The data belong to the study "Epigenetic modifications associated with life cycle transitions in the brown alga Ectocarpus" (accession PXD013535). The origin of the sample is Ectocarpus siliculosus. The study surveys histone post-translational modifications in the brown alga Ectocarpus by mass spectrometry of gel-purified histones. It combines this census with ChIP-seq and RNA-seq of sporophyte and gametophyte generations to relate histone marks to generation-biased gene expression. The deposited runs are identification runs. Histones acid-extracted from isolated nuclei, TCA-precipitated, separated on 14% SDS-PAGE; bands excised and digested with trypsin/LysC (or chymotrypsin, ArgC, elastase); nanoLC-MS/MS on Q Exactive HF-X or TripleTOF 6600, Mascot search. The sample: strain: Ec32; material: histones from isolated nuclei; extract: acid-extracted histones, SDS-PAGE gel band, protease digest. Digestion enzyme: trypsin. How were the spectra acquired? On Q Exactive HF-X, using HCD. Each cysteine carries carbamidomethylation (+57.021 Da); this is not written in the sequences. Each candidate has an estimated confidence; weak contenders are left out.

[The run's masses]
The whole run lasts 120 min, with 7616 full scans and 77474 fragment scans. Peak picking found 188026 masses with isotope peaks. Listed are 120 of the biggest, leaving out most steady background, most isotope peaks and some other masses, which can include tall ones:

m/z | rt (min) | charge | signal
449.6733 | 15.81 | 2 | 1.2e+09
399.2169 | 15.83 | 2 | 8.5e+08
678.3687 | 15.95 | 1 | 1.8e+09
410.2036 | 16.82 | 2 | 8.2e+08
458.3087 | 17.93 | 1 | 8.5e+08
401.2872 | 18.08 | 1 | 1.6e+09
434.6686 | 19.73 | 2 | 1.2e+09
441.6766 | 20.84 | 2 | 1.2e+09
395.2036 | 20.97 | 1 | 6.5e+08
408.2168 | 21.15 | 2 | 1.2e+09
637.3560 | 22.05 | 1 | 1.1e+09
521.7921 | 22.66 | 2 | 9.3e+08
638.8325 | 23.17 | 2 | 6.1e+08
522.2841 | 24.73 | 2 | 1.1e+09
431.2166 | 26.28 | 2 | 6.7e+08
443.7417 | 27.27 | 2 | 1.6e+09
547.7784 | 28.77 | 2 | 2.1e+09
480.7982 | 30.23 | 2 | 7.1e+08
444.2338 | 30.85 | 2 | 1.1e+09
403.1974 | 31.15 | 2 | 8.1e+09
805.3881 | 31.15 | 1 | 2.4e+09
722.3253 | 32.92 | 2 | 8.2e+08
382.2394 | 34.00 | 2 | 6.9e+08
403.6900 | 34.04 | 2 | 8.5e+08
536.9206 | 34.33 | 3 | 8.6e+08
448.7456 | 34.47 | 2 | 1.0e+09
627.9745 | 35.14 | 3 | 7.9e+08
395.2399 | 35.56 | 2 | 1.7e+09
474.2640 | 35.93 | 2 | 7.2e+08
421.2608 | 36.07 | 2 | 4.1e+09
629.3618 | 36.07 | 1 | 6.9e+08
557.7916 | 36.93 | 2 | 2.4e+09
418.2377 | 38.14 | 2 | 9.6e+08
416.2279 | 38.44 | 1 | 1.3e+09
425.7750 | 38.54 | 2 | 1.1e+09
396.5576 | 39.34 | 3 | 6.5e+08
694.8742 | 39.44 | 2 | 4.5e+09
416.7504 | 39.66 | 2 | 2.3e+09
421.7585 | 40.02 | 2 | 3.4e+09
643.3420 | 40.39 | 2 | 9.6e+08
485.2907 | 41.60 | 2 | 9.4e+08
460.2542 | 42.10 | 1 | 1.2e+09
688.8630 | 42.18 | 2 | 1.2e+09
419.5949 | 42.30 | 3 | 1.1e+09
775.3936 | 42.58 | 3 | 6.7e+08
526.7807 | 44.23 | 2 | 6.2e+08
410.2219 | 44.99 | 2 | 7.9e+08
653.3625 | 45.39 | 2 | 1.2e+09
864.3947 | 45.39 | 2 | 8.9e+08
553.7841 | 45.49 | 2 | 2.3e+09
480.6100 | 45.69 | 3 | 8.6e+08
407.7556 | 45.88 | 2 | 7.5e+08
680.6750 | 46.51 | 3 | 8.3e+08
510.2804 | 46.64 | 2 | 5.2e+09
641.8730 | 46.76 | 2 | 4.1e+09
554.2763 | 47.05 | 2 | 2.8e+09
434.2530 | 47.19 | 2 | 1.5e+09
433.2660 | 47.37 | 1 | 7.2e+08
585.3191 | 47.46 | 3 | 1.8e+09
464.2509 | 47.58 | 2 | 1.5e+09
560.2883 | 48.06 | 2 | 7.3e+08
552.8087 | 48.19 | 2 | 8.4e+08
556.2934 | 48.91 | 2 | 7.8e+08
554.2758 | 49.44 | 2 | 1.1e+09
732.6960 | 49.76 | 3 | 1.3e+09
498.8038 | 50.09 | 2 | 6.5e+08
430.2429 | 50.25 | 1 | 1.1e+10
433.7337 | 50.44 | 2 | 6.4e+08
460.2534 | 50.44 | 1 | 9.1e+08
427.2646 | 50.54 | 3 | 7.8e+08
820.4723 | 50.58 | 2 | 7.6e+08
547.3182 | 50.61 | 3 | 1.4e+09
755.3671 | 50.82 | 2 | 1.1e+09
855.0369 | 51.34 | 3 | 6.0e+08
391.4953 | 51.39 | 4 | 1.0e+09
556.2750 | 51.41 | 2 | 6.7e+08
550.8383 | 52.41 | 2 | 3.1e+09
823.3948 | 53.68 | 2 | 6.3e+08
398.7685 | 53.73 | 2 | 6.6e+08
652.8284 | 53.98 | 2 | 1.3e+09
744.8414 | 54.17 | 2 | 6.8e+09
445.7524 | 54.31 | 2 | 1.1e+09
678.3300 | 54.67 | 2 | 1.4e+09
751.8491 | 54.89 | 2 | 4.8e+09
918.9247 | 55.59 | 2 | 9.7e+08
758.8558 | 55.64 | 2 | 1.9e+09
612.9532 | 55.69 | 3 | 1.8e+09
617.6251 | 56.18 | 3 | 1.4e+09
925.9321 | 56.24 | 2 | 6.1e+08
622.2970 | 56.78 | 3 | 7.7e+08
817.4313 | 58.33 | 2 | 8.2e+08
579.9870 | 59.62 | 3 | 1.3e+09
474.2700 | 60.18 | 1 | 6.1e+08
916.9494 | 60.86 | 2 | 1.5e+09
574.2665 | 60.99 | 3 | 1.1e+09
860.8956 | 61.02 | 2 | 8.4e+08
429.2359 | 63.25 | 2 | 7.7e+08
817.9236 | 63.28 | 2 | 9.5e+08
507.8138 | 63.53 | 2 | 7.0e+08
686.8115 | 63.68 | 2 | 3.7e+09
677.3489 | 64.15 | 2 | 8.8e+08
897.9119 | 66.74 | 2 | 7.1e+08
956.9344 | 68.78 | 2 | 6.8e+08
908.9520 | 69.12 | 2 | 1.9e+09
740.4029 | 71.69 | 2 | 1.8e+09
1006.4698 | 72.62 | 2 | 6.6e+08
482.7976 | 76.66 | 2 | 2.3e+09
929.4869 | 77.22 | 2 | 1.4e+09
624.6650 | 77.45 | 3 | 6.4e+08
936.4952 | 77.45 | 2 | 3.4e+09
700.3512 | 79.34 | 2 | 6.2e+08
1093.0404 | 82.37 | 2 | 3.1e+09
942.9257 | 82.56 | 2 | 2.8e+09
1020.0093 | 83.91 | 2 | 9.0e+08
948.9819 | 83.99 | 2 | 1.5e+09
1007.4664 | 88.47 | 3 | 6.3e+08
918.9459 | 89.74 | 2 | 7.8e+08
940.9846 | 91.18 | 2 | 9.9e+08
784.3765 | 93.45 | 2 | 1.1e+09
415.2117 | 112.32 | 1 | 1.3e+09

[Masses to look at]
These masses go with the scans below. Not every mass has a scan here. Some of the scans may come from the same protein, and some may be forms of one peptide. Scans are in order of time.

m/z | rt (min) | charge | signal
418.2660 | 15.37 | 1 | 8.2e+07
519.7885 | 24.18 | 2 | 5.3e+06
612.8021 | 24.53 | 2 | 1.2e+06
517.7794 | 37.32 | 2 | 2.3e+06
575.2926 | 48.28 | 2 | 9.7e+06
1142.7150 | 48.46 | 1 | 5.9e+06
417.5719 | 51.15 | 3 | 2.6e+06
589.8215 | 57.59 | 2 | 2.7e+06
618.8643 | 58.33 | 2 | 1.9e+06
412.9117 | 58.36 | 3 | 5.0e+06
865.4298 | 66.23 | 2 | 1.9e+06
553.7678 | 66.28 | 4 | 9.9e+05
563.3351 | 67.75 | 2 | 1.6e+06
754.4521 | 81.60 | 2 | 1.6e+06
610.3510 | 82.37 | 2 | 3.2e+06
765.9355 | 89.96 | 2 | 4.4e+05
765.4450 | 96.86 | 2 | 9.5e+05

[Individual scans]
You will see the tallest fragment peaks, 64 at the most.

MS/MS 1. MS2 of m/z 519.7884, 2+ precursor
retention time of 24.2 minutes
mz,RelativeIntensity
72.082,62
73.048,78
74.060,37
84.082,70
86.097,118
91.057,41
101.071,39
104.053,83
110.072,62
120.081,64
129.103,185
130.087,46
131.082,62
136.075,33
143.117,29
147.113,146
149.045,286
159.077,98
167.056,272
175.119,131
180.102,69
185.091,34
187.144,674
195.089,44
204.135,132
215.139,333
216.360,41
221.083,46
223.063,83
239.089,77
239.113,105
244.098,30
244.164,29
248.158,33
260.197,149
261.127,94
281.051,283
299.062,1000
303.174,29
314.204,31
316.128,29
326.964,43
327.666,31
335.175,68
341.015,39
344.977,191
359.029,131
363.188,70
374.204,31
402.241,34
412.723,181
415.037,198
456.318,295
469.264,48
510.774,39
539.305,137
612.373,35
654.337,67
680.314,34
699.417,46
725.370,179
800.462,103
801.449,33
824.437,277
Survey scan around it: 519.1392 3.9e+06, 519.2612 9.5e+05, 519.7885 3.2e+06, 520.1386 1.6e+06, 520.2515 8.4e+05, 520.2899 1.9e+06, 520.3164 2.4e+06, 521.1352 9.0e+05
Rank 1: TIVADHVQR
Estimated probability: 0.99
Source protein: PB1 domain-containing protein (Esi_0015_0111, D8LFK7)
Ions assigned: imm. V at 72.082, a1 at 74.060, imm. L/I at 86.097, imm. Q at 101.071, imm. H at 110.072, y1 at 175.119, a2 at 187.144, b2 at 215.139, y2 at 303.174, b3 at 314.204, y5++ at 327.666, y6++ at 363.188, y7++ at 412.723, y8++ at 469.264, y4 at 539.305, y5 at 654.337, y6 at 725.370, y7 at 824.437

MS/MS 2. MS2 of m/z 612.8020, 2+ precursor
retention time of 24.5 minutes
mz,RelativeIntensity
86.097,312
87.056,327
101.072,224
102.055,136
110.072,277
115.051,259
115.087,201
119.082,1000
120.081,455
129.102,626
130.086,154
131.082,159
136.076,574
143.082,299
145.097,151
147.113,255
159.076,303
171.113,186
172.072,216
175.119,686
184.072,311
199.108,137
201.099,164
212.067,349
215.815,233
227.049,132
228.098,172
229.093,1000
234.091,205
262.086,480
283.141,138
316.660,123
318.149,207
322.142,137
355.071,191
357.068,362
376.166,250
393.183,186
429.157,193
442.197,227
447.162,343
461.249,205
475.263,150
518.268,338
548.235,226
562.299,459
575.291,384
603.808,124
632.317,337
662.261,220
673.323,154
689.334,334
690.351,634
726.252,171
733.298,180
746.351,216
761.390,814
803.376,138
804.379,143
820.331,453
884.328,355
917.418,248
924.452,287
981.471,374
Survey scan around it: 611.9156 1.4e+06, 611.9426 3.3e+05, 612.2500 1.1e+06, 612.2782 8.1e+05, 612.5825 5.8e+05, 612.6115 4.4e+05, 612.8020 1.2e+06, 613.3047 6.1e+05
Rank 1: AATGYAQSSVNR
Estimated probability: 0.99
Source protein: Uncharacterized protein (Esi_0104_0072, D7FH23)
Ions assigned: imm. N at 87.056, imm. Q at 101.072, a2 at 115.087, imm. Y at 136.076, b2 at 143.082, y1 at 175.119, b4-H2O at 283.141, int TGY at 322.142, y4 at 475.263, y5 at 562.299, y6-NH3 at 673.323, y6 at 690.351, y7 at 761.390, y8 at 924.452, y9 at 981.471

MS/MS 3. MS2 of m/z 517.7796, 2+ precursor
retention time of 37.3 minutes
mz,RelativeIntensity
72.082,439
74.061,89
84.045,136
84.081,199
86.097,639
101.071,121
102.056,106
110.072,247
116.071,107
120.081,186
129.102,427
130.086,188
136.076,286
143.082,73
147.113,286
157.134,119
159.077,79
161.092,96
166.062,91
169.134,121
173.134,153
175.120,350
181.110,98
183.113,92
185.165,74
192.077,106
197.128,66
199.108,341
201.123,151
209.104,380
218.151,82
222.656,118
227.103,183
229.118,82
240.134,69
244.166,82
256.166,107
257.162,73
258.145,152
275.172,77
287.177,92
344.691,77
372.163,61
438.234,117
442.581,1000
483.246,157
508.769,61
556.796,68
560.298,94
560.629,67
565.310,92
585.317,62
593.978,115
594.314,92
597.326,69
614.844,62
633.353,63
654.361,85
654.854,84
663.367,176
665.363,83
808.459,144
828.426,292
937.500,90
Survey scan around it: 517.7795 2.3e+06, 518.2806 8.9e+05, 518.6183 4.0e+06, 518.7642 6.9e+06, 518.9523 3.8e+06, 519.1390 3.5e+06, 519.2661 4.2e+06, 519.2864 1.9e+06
Rank 1: PEGSLLYQK
Estimated probability: 0.99
Source protein: PB1 domain-containing protein (Esi_0015_0111, D8LFK7)
Ions assigned: imm. E-H2O at 84.045, imm. K-NH3 at 84.081, imm. L/I at 86.097, imm. Q at 101.071, imm. E at 102.056, y1-H2O at 129.102, y1-NH3 at 130.086, imm. Y at 136.076, y1 at 147.113, a2 at 199.108, b2 at 227.103, y2-H2O at 257.162, y2-NH3 at 258.145, y2 at 275.172, y3 at 438.234, b6 at 597.326, y7 at 808.459, y8 at 937.500

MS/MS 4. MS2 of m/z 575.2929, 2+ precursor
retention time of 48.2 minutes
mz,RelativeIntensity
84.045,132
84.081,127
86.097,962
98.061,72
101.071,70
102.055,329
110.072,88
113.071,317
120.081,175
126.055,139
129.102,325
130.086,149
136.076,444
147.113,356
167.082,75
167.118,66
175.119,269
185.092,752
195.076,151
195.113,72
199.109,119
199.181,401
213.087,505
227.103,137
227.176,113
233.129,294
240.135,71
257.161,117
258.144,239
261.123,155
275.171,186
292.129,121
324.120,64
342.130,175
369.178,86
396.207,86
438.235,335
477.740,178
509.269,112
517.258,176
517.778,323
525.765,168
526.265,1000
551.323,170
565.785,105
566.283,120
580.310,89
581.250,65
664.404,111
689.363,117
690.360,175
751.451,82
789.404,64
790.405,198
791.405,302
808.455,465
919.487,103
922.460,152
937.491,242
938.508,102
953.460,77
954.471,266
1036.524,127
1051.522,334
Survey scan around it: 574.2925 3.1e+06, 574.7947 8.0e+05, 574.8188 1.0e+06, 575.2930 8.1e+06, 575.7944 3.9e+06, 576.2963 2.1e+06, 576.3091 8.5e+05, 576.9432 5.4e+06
Against scan 3, the neutral mass is about 115.03 Da heavier. The peaks in common include that scan's y1, y2, y3, y7 and y8. Moved by the same mass: that scan's b2 to 342.130 (b3 here).
Rank 1: DPEGSLLYQK
Estimated probability: 0.99
Source protein: PB1 domain-containing protein (Esi_0015_0111, D8LFK7)
Ions assigned: imm. E-H2O at 84.045, imm. K-NH3 at 84.081, imm. L/I at 86.097, imm. Q at 101.071, imm. E at 102.055, y1-H2O at 129.102, y1-NH3 at 130.086, imm. Y at 136.076, y1 at 147.113, a2 at 185.092, b2-H2O at 195.076, int PE-CO at 199.109, int LL-CO at 199.181, b2 at 213.087, int PE at 227.103, int LL at 227.176, y2-H2O at 257.161, y2-NH3 at 258.144, y2 at 275.171, int YQ at 292.129, b3-H2O at 324.120, b3 at 342.130, y3 at 438.235, y9-NH3++ at 509.269, y9++ at 517.778, y4 at 551.323, precursor-H2O++ at 566.283, b6-H2O at 581.250, y5 at 664.404, y7 at 808.455, y8-H2O at 919.487, y8 at 937.491

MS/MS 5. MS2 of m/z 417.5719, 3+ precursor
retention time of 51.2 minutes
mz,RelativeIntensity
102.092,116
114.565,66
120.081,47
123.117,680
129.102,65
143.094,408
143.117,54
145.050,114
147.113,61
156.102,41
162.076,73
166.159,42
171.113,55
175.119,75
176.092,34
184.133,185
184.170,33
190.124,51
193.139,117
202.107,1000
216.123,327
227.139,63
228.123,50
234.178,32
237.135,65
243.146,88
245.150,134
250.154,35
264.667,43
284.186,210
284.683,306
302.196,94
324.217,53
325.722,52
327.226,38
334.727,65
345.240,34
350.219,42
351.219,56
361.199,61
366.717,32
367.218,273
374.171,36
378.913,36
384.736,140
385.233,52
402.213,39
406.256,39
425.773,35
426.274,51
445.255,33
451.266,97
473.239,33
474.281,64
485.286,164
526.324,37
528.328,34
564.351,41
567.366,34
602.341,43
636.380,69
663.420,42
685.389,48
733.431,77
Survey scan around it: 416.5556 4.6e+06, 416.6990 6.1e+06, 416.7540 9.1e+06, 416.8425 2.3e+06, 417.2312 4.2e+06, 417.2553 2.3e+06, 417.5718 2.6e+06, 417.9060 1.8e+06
Rank 1: VHLTPTQLWR
Estimated probability: 0.90
Source protein: PB1 domain-containing protein (Esi_0015_0111, D8LFK7)
Ions assigned: y1 at 175.119, b2 at 237.135, b3 at 350.219, y2 at 361.199, b4 at 451.266, y3 at 474.281, y4 at 602.341

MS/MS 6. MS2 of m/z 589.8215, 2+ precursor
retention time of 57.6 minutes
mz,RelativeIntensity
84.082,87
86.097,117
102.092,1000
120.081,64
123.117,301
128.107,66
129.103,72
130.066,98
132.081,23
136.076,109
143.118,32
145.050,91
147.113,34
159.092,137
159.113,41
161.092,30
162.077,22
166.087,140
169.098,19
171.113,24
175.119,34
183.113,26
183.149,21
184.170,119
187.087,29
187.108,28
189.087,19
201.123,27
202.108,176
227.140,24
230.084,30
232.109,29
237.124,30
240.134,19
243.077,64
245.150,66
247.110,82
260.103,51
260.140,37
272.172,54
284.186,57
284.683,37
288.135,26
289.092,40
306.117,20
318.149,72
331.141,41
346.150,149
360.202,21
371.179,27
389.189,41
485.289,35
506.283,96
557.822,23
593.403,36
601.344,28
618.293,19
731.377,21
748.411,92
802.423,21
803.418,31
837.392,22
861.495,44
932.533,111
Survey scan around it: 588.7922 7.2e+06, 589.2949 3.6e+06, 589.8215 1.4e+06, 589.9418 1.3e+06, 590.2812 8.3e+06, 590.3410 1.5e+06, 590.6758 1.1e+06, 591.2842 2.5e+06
Rank 1: VM[+15.9949]ALFQIQGR
Estimated probability: 0.99
Source protein: PB1 domain-containing protein (Esi_0015_0111, D8LFK7)
Ions assigned: imm. L/I at 86.097, imm. F at 120.081, y1 at 175.119, b2-CH4SO at 183.113, b2 at 247.110, b3 at 318.149, y3 at 360.202, precursor-CH4SO++ at 557.822, y5 at 601.344, y6 at 748.411, b7-NH3 at 802.423, y7 at 861.495, y8 at 932.533

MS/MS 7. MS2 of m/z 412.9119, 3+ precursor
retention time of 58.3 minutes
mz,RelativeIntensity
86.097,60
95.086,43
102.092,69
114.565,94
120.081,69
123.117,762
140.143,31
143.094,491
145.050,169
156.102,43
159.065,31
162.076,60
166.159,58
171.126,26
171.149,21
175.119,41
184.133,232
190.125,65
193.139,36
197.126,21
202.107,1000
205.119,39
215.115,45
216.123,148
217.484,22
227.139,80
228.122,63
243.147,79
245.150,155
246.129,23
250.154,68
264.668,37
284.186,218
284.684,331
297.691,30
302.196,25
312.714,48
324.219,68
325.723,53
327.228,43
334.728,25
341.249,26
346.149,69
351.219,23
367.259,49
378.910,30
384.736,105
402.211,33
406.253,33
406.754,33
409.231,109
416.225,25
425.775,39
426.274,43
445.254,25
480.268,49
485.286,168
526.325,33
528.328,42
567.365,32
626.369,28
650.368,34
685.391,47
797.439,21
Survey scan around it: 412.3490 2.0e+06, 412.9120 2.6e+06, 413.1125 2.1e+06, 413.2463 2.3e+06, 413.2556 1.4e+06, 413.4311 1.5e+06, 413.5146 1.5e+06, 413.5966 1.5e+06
Rank 1: QLVVFGLAPHR
Estimated probability: 0.90
Source protein: PB1 domain-containing protein (Esi_0015_0111, D8LFK7)
Ions assigned: imm. L/I at 86.097, imm. F at 120.081, y1 at 175.119, y3++ at 205.119, y3 at 409.231, y4 at 480.268, b6-H2O at 626.369, y6 at 650.368, y7 at 797.439

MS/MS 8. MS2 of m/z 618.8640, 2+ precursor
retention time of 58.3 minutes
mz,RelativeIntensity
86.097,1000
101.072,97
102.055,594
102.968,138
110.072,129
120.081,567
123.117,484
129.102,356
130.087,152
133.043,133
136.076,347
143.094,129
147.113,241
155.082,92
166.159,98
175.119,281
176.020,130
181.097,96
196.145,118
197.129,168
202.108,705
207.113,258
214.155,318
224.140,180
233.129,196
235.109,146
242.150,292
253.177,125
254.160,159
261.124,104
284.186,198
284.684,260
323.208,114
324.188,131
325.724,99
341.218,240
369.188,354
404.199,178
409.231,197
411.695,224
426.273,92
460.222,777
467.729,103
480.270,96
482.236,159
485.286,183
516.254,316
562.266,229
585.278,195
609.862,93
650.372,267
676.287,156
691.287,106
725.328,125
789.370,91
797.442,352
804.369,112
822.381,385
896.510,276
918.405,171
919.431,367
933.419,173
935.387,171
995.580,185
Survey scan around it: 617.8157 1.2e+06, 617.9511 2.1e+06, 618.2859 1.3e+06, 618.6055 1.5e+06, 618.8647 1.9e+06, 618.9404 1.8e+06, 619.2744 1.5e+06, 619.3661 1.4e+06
Same neutral mass as scan 7, at another charge and at about the same time. The peaks in common include scan 7's y1, y3, y4, y6 and y7.
Rank 1: QLVVFGLAPHR
Estimated probability: 0.99
Source protein: PB1 domain-containing protein (Esi_0015_0111, D8LFK7)
Ions assigned: imm. L/I at 86.097, a1 at 101.072, imm. H at 110.072, imm. F at 120.081, y1 at 175.119, a2 at 214.155, b2-H2O at 224.140, b2 at 242.150, b3-H2O at 323.208, b3 at 341.218, y3 at 409.231, y4 at 480.270, precursor-H2O++ at 609.862, y6 at 650.372, y7 at 797.442, y8 at 896.510, y9 at 995.580

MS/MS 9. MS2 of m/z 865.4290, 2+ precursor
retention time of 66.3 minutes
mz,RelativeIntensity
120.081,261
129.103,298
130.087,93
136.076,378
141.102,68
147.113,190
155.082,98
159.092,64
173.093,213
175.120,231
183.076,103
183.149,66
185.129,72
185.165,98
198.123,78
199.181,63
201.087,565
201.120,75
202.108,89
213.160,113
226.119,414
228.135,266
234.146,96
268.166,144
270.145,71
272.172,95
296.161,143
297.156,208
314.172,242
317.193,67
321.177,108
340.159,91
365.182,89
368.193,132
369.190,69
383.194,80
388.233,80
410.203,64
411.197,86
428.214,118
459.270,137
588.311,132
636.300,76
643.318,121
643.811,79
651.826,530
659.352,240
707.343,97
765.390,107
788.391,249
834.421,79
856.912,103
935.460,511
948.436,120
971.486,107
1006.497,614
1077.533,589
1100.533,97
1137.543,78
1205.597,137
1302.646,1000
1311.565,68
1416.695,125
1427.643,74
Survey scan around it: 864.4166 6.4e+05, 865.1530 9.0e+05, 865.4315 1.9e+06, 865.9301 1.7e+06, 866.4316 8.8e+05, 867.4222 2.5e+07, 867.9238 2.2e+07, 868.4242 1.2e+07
Rank 1: EAINPQAAFEAEAAAAR
Estimated probability: 0.99
Source protein: PB1 domain-containing protein (Esi_0015_0111, D8LFK7)
Ions assigned: imm. F at 120.081, a2 at 173.093, y1 at 175.120, b2-H2O at 183.076, int AI at 185.129, int PQ-CO at 198.123, b2 at 201.087, int PQ at 226.119, int IN at 228.135, b3-H2O at 296.161, int PQA at 297.156, b3 at 314.172, y3 at 317.193, int PQAA at 368.193, y4 at 388.233, b4-H2O at 410.203, int NPQA at 411.197, b4 at 428.214, y5 at 459.270, y6 at 588.311, b6-NH3 at 636.300, y13-NH3++ at 643.318, y13++ at 651.826, y7 at 659.352, b7-NH3 at 707.343, y15++ at 765.390, y8 at 788.391, precursor-NH3++ at 856.912, y9 at 935.460, y10 at 1006.497, y11 at 1077.533, y12 at 1205.597, y13 at 1302.646, y14 at 1416.695
Likely also present: SSIEDVEHALDDVSSK/2 at m/z 865.91, with y1 at 147.113, y2 at 234.146, y3 at 321.177, y8 at 834.421, y9 at 971.486, b12 at 1311.565

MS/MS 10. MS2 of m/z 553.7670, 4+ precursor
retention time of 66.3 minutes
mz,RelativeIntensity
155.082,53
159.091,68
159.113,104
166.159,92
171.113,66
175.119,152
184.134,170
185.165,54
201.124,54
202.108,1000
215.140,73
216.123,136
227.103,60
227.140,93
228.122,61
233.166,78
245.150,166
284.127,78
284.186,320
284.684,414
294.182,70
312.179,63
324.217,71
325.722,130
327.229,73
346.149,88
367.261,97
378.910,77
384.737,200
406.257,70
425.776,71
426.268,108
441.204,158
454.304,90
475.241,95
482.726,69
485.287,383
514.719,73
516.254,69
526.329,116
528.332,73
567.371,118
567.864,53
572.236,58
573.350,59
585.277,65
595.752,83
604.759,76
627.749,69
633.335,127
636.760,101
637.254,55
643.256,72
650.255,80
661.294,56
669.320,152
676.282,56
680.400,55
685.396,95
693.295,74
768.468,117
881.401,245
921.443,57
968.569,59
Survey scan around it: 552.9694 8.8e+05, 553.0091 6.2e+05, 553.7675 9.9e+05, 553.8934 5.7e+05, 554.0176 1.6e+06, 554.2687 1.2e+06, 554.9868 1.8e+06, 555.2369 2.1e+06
Rank 1: LGLLGPEFLEDM[+15.9949]PDGHYHR
Estimated probability: 0.99
Source protein: PB1 domain-containing protein (Esi_0015_0111, D8LFK7)
Ions assigned: b2 at 171.113, y1 at 175.119, y2 at 312.179, y7++ at 441.204, b5 at 454.304, y3 at 475.241, y8-CH4SO++ at 482.726, y8++ at 514.719, y9++ at 572.236, y10-CH4SO++ at 604.759, y10-H2O++ at 627.749, y10++ at 636.760, y5 at 669.320, b7 at 680.400, y11++ at 693.295, y7 at 881.401

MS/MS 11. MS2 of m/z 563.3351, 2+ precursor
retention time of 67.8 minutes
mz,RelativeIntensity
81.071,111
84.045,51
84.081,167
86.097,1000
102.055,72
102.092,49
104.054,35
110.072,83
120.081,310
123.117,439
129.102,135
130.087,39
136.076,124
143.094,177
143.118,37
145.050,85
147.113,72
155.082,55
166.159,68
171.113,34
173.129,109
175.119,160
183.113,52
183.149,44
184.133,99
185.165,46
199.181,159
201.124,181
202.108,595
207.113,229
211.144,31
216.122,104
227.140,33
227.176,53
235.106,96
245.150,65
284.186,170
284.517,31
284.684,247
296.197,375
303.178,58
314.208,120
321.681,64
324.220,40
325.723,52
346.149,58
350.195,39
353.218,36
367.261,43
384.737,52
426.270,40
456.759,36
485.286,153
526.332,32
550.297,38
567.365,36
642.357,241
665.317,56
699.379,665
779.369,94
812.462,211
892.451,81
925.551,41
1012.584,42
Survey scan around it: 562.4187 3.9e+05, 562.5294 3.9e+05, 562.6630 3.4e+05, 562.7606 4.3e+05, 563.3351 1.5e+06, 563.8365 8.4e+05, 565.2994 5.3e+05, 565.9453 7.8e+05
Rank 1: LSLIGPLEAGR
Estimated probability: 0.99
Source protein: Urease accessory protein UreF (Esi_0033_0016, D7FXQ5)
Ions assigned: imm. E-H2O at 84.045, imm. L/I at 86.097, imm. E at 102.055, int IG-CO at 143.118, int GP at 155.082, int IG at 171.113, a2 at 173.129, y1 at 175.119, b2-H2O at 183.113, int PL-CO at 183.149, int LI-CO at 199.181, b2 at 201.124, int PL at 211.144, int LI at 227.176, b3-H2O at 296.197, y3 at 303.178, b3 at 314.208, y6++ at 321.681, y7++ at 350.195, y6 at 642.357, y7 at 699.379, y8 at 812.462, y9 at 925.551, y10 at 1012.584

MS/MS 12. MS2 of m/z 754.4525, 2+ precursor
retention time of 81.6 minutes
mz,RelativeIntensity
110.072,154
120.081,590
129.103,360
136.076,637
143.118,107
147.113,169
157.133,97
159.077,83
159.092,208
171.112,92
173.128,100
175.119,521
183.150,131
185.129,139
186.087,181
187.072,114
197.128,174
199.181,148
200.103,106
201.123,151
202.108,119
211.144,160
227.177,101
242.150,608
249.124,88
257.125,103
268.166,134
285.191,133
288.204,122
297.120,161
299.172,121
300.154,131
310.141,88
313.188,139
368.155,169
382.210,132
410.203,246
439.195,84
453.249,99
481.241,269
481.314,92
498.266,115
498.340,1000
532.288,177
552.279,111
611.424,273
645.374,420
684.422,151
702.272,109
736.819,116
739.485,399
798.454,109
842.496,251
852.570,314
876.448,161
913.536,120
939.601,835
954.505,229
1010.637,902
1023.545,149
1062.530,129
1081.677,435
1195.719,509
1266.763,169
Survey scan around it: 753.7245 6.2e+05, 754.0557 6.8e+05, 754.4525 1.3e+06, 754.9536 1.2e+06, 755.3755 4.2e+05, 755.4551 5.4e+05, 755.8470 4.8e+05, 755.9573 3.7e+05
Rank 1: GALANAASLQLPLLR
Estimated probability: 0.99
Source protein: Urease accessory protein UreF (Esi_0033_0016, D7FXQ5)
Ions assigned: int AL-CO at 157.133, int AS at 159.077, int SL-CO at 173.128, y1 at 175.119, int LP-CO at 183.150, int AL at 185.129, int AN at 186.087, int LL-CO at 199.181, int SL at 201.123, int LP at 211.144, int LL at 227.177, b3 at 242.150, int ANA at 257.125, a4 at 285.191, y2 at 288.204, int LAN at 299.172, b4 at 313.188, b5-NH3 at 410.203, b6-NH3 at 481.241, y4-NH3 at 481.314, b6 at 498.266, y4 at 498.340, b7-NH3 at 552.279, y5 at 611.424, y6 at 739.485, y7 at 852.570, y8 at 939.601, y9 at 1010.637, y10 at 1081.677, y11 at 1195.719, y12 at 1266.763

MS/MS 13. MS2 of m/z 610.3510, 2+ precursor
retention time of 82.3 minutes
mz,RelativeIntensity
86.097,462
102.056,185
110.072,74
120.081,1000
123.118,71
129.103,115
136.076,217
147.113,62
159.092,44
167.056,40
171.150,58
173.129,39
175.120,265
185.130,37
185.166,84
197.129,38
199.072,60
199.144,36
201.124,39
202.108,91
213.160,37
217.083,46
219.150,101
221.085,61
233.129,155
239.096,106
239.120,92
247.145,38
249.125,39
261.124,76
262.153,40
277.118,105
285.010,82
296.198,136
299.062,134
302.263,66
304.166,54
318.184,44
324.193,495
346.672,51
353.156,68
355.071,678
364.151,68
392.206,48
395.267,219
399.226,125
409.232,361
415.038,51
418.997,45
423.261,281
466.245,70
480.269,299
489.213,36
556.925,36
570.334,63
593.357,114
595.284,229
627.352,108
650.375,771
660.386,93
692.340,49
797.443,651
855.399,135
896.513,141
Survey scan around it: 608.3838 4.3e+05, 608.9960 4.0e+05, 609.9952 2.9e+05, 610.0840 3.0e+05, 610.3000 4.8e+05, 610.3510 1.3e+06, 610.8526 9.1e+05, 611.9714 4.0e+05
Against scan 8, the neutral mass is about 17.03 Da lighter. Shared peaks include scan 8's y1, y3, y4, y6, y7 and y8. Shifted by that mass: scan 8's b3 to 324.193.
Rank 1: [-17.0265]-QLVVFGLAPHR
Estimated probability: 0.99
Source protein: PB1 domain-containing protein (Esi_0015_0111, D8LFK7)
Ions assigned: imm. L/I at 86.097, imm. H at 110.072, imm. F at 120.081, int VV-CO at 171.150, y1 at 175.120, int LA at 185.130, int LV-CO at 185.166, a2 at 197.129, int VV at 199.144, int LV at 213.160, int VF-CO at 219.150, int VF at 247.145, a3 at 296.198, int VFG at 304.166, int FGL at 318.184, b3 at 324.193, y3-NH3 at 392.206, a4 at 395.267, y7++ at 399.226, y3 at 409.232, b4 at 423.261, y4 at 480.269, b5 at 570.334, y5 at 593.357, b6 at 627.352, y6 at 650.375, y7 at 797.443, y8 at 896.513

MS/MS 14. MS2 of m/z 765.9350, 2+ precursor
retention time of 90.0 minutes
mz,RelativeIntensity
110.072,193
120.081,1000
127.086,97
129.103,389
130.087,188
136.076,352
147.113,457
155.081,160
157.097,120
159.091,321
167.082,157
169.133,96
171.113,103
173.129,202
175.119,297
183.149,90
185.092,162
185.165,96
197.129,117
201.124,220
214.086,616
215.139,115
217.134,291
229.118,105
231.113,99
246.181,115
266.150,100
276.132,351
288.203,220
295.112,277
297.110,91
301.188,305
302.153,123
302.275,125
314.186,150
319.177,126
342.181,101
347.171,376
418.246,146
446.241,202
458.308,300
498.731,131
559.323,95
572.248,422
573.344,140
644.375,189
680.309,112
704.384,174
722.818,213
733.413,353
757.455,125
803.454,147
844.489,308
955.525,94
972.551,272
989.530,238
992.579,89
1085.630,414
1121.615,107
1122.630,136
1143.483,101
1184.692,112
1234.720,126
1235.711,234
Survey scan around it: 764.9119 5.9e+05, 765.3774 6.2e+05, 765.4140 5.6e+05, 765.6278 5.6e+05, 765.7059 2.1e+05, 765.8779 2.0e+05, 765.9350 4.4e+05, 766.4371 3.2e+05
Rank 1: AGFAVLQSLAN[+0.9840]GLLR
Estimated probability: 0.99
Source protein: Uncharacterized protein (Esi_0104_0072, D7FH23)
Ions assigned: imm. F at 120.081, y1 at 175.119, b3 at 276.132, y2 at 288.203, a4 at 319.177, b4 at 347.171, a5 at 418.246, b5 at 446.241, y4 at 458.308, b6 at 559.323, y6 at 644.375, y7 at 757.455, y8 at 844.489, y9-NH3 at 955.525, y9 at 972.551, y10 at 1085.630, y11 at 1184.692

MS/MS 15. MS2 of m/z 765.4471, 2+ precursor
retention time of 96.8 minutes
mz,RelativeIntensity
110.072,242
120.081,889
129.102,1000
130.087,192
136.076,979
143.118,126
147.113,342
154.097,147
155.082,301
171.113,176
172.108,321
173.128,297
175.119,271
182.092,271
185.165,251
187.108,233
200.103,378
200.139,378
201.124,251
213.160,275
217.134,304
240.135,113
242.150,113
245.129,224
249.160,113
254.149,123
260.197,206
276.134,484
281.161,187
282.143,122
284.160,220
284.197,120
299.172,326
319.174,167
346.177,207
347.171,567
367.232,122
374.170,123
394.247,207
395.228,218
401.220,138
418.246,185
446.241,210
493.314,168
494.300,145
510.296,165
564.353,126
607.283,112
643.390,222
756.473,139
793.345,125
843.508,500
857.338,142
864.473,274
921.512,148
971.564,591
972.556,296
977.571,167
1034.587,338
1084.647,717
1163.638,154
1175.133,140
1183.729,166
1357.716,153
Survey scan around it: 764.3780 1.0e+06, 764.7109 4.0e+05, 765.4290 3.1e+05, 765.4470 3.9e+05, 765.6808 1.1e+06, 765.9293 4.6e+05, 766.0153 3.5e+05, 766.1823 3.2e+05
Against scan 14, this peptide measures about 0.98 Da lighter. Shared peaks include scan 14's b3, b4, b5 and y1. Shifted by that mass: scan 14's y6 to 643.390, y7 to 756.473, y8 to 843.508, y9 to 971.564, y10 to 1084.647.
Rank 1: AGFAVLQSLANGLLR
Estimated probability: 0.99
Source protein: Uncharacterized protein (Esi_0104_0072, D7FH23)
Ions assigned: imm. F at 120.081, y1 at 175.119, b3 at 276.134, int AVL at 284.197, int LAN at 299.172, a4 at 319.174, b4 at 347.171, a5 at 418.246, b5 at 446.241, y6 at 643.390, y7 at 756.473, y8 at 843.508, y9 at 971.564, y10 at 1084.647

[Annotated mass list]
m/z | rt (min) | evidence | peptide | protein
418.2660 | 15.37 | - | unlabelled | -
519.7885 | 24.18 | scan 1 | TIVADHVQR | PB1 domain-containing protein (D8LFK7)
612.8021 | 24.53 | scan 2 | AATGYAQSSVNR | Uncharacterized protein (D7FH23)
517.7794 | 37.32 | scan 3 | PEGSLLYQK | PB1 domain-containing protein (D8LFK7)
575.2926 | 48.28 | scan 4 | DPEGSLLYQK | PB1 domain-containing protein (D8LFK7)
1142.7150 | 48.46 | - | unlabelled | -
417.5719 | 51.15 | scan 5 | VHLTPTQLWR | PB1 domain-containing protein (D8LFK7)
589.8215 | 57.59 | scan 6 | VM[+15.9949]ALFQIQGR | PB1 domain-containing protein (D8LFK7)
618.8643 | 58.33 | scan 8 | QLVVFGLAPHR | PB1 domain-containing protein (D8LFK7)
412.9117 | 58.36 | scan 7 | QLVVFGLAPHR | PB1 domain-containing protein (D8LFK7)
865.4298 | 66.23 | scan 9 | EAINPQAAFEAEAAAAR | PB1 domain-containing protein (D8LFK7)
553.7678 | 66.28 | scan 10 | LGLLGPEFLEDM[+15.9949]PDGHYHR | PB1 domain-containing protein (D8LFK7)
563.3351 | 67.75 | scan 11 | LSLIGPLEAGR | Urease accessory protein UreF (D7FXQ5)
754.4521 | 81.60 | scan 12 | GALANAASLQLPLLR | Urease accessory protein UreF (D7FXQ5)
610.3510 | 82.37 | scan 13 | [-17.0265]-QLVVFGLAPHR | PB1 domain-containing protein (D8LFK7)
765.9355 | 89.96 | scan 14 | AGFAVLQSLAN[+0.9840]GLLR | Uncharacterized protein (D7FH23)
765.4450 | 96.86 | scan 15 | AGFAVLQSLANGLLR | Uncharacterized protein (D7FH23)

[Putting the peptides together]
- Scans 1, 3, 4, 5, 6, 7, 8, 9, 10 and 13: 8 peptides of PB1 domain-containing protein (Esi_0015_0111, D8LFK7). These scans cover residues 139-165, 176-206, 247-255 and 286-304 of its 434 residues.
- Scans 2, 14 and 15: 2 peptides of Uncharacterized protein (Esi_0104_0072, D7FH23). These scans cover residues 787-813 of its 948 residues.
- Scans 11 and 12: 2 peptides of Urease accessory protein UreF (Esi_0033_0016, D7FXQ5). These scans cover residues 67-81 and 234-244 of its 332 residues.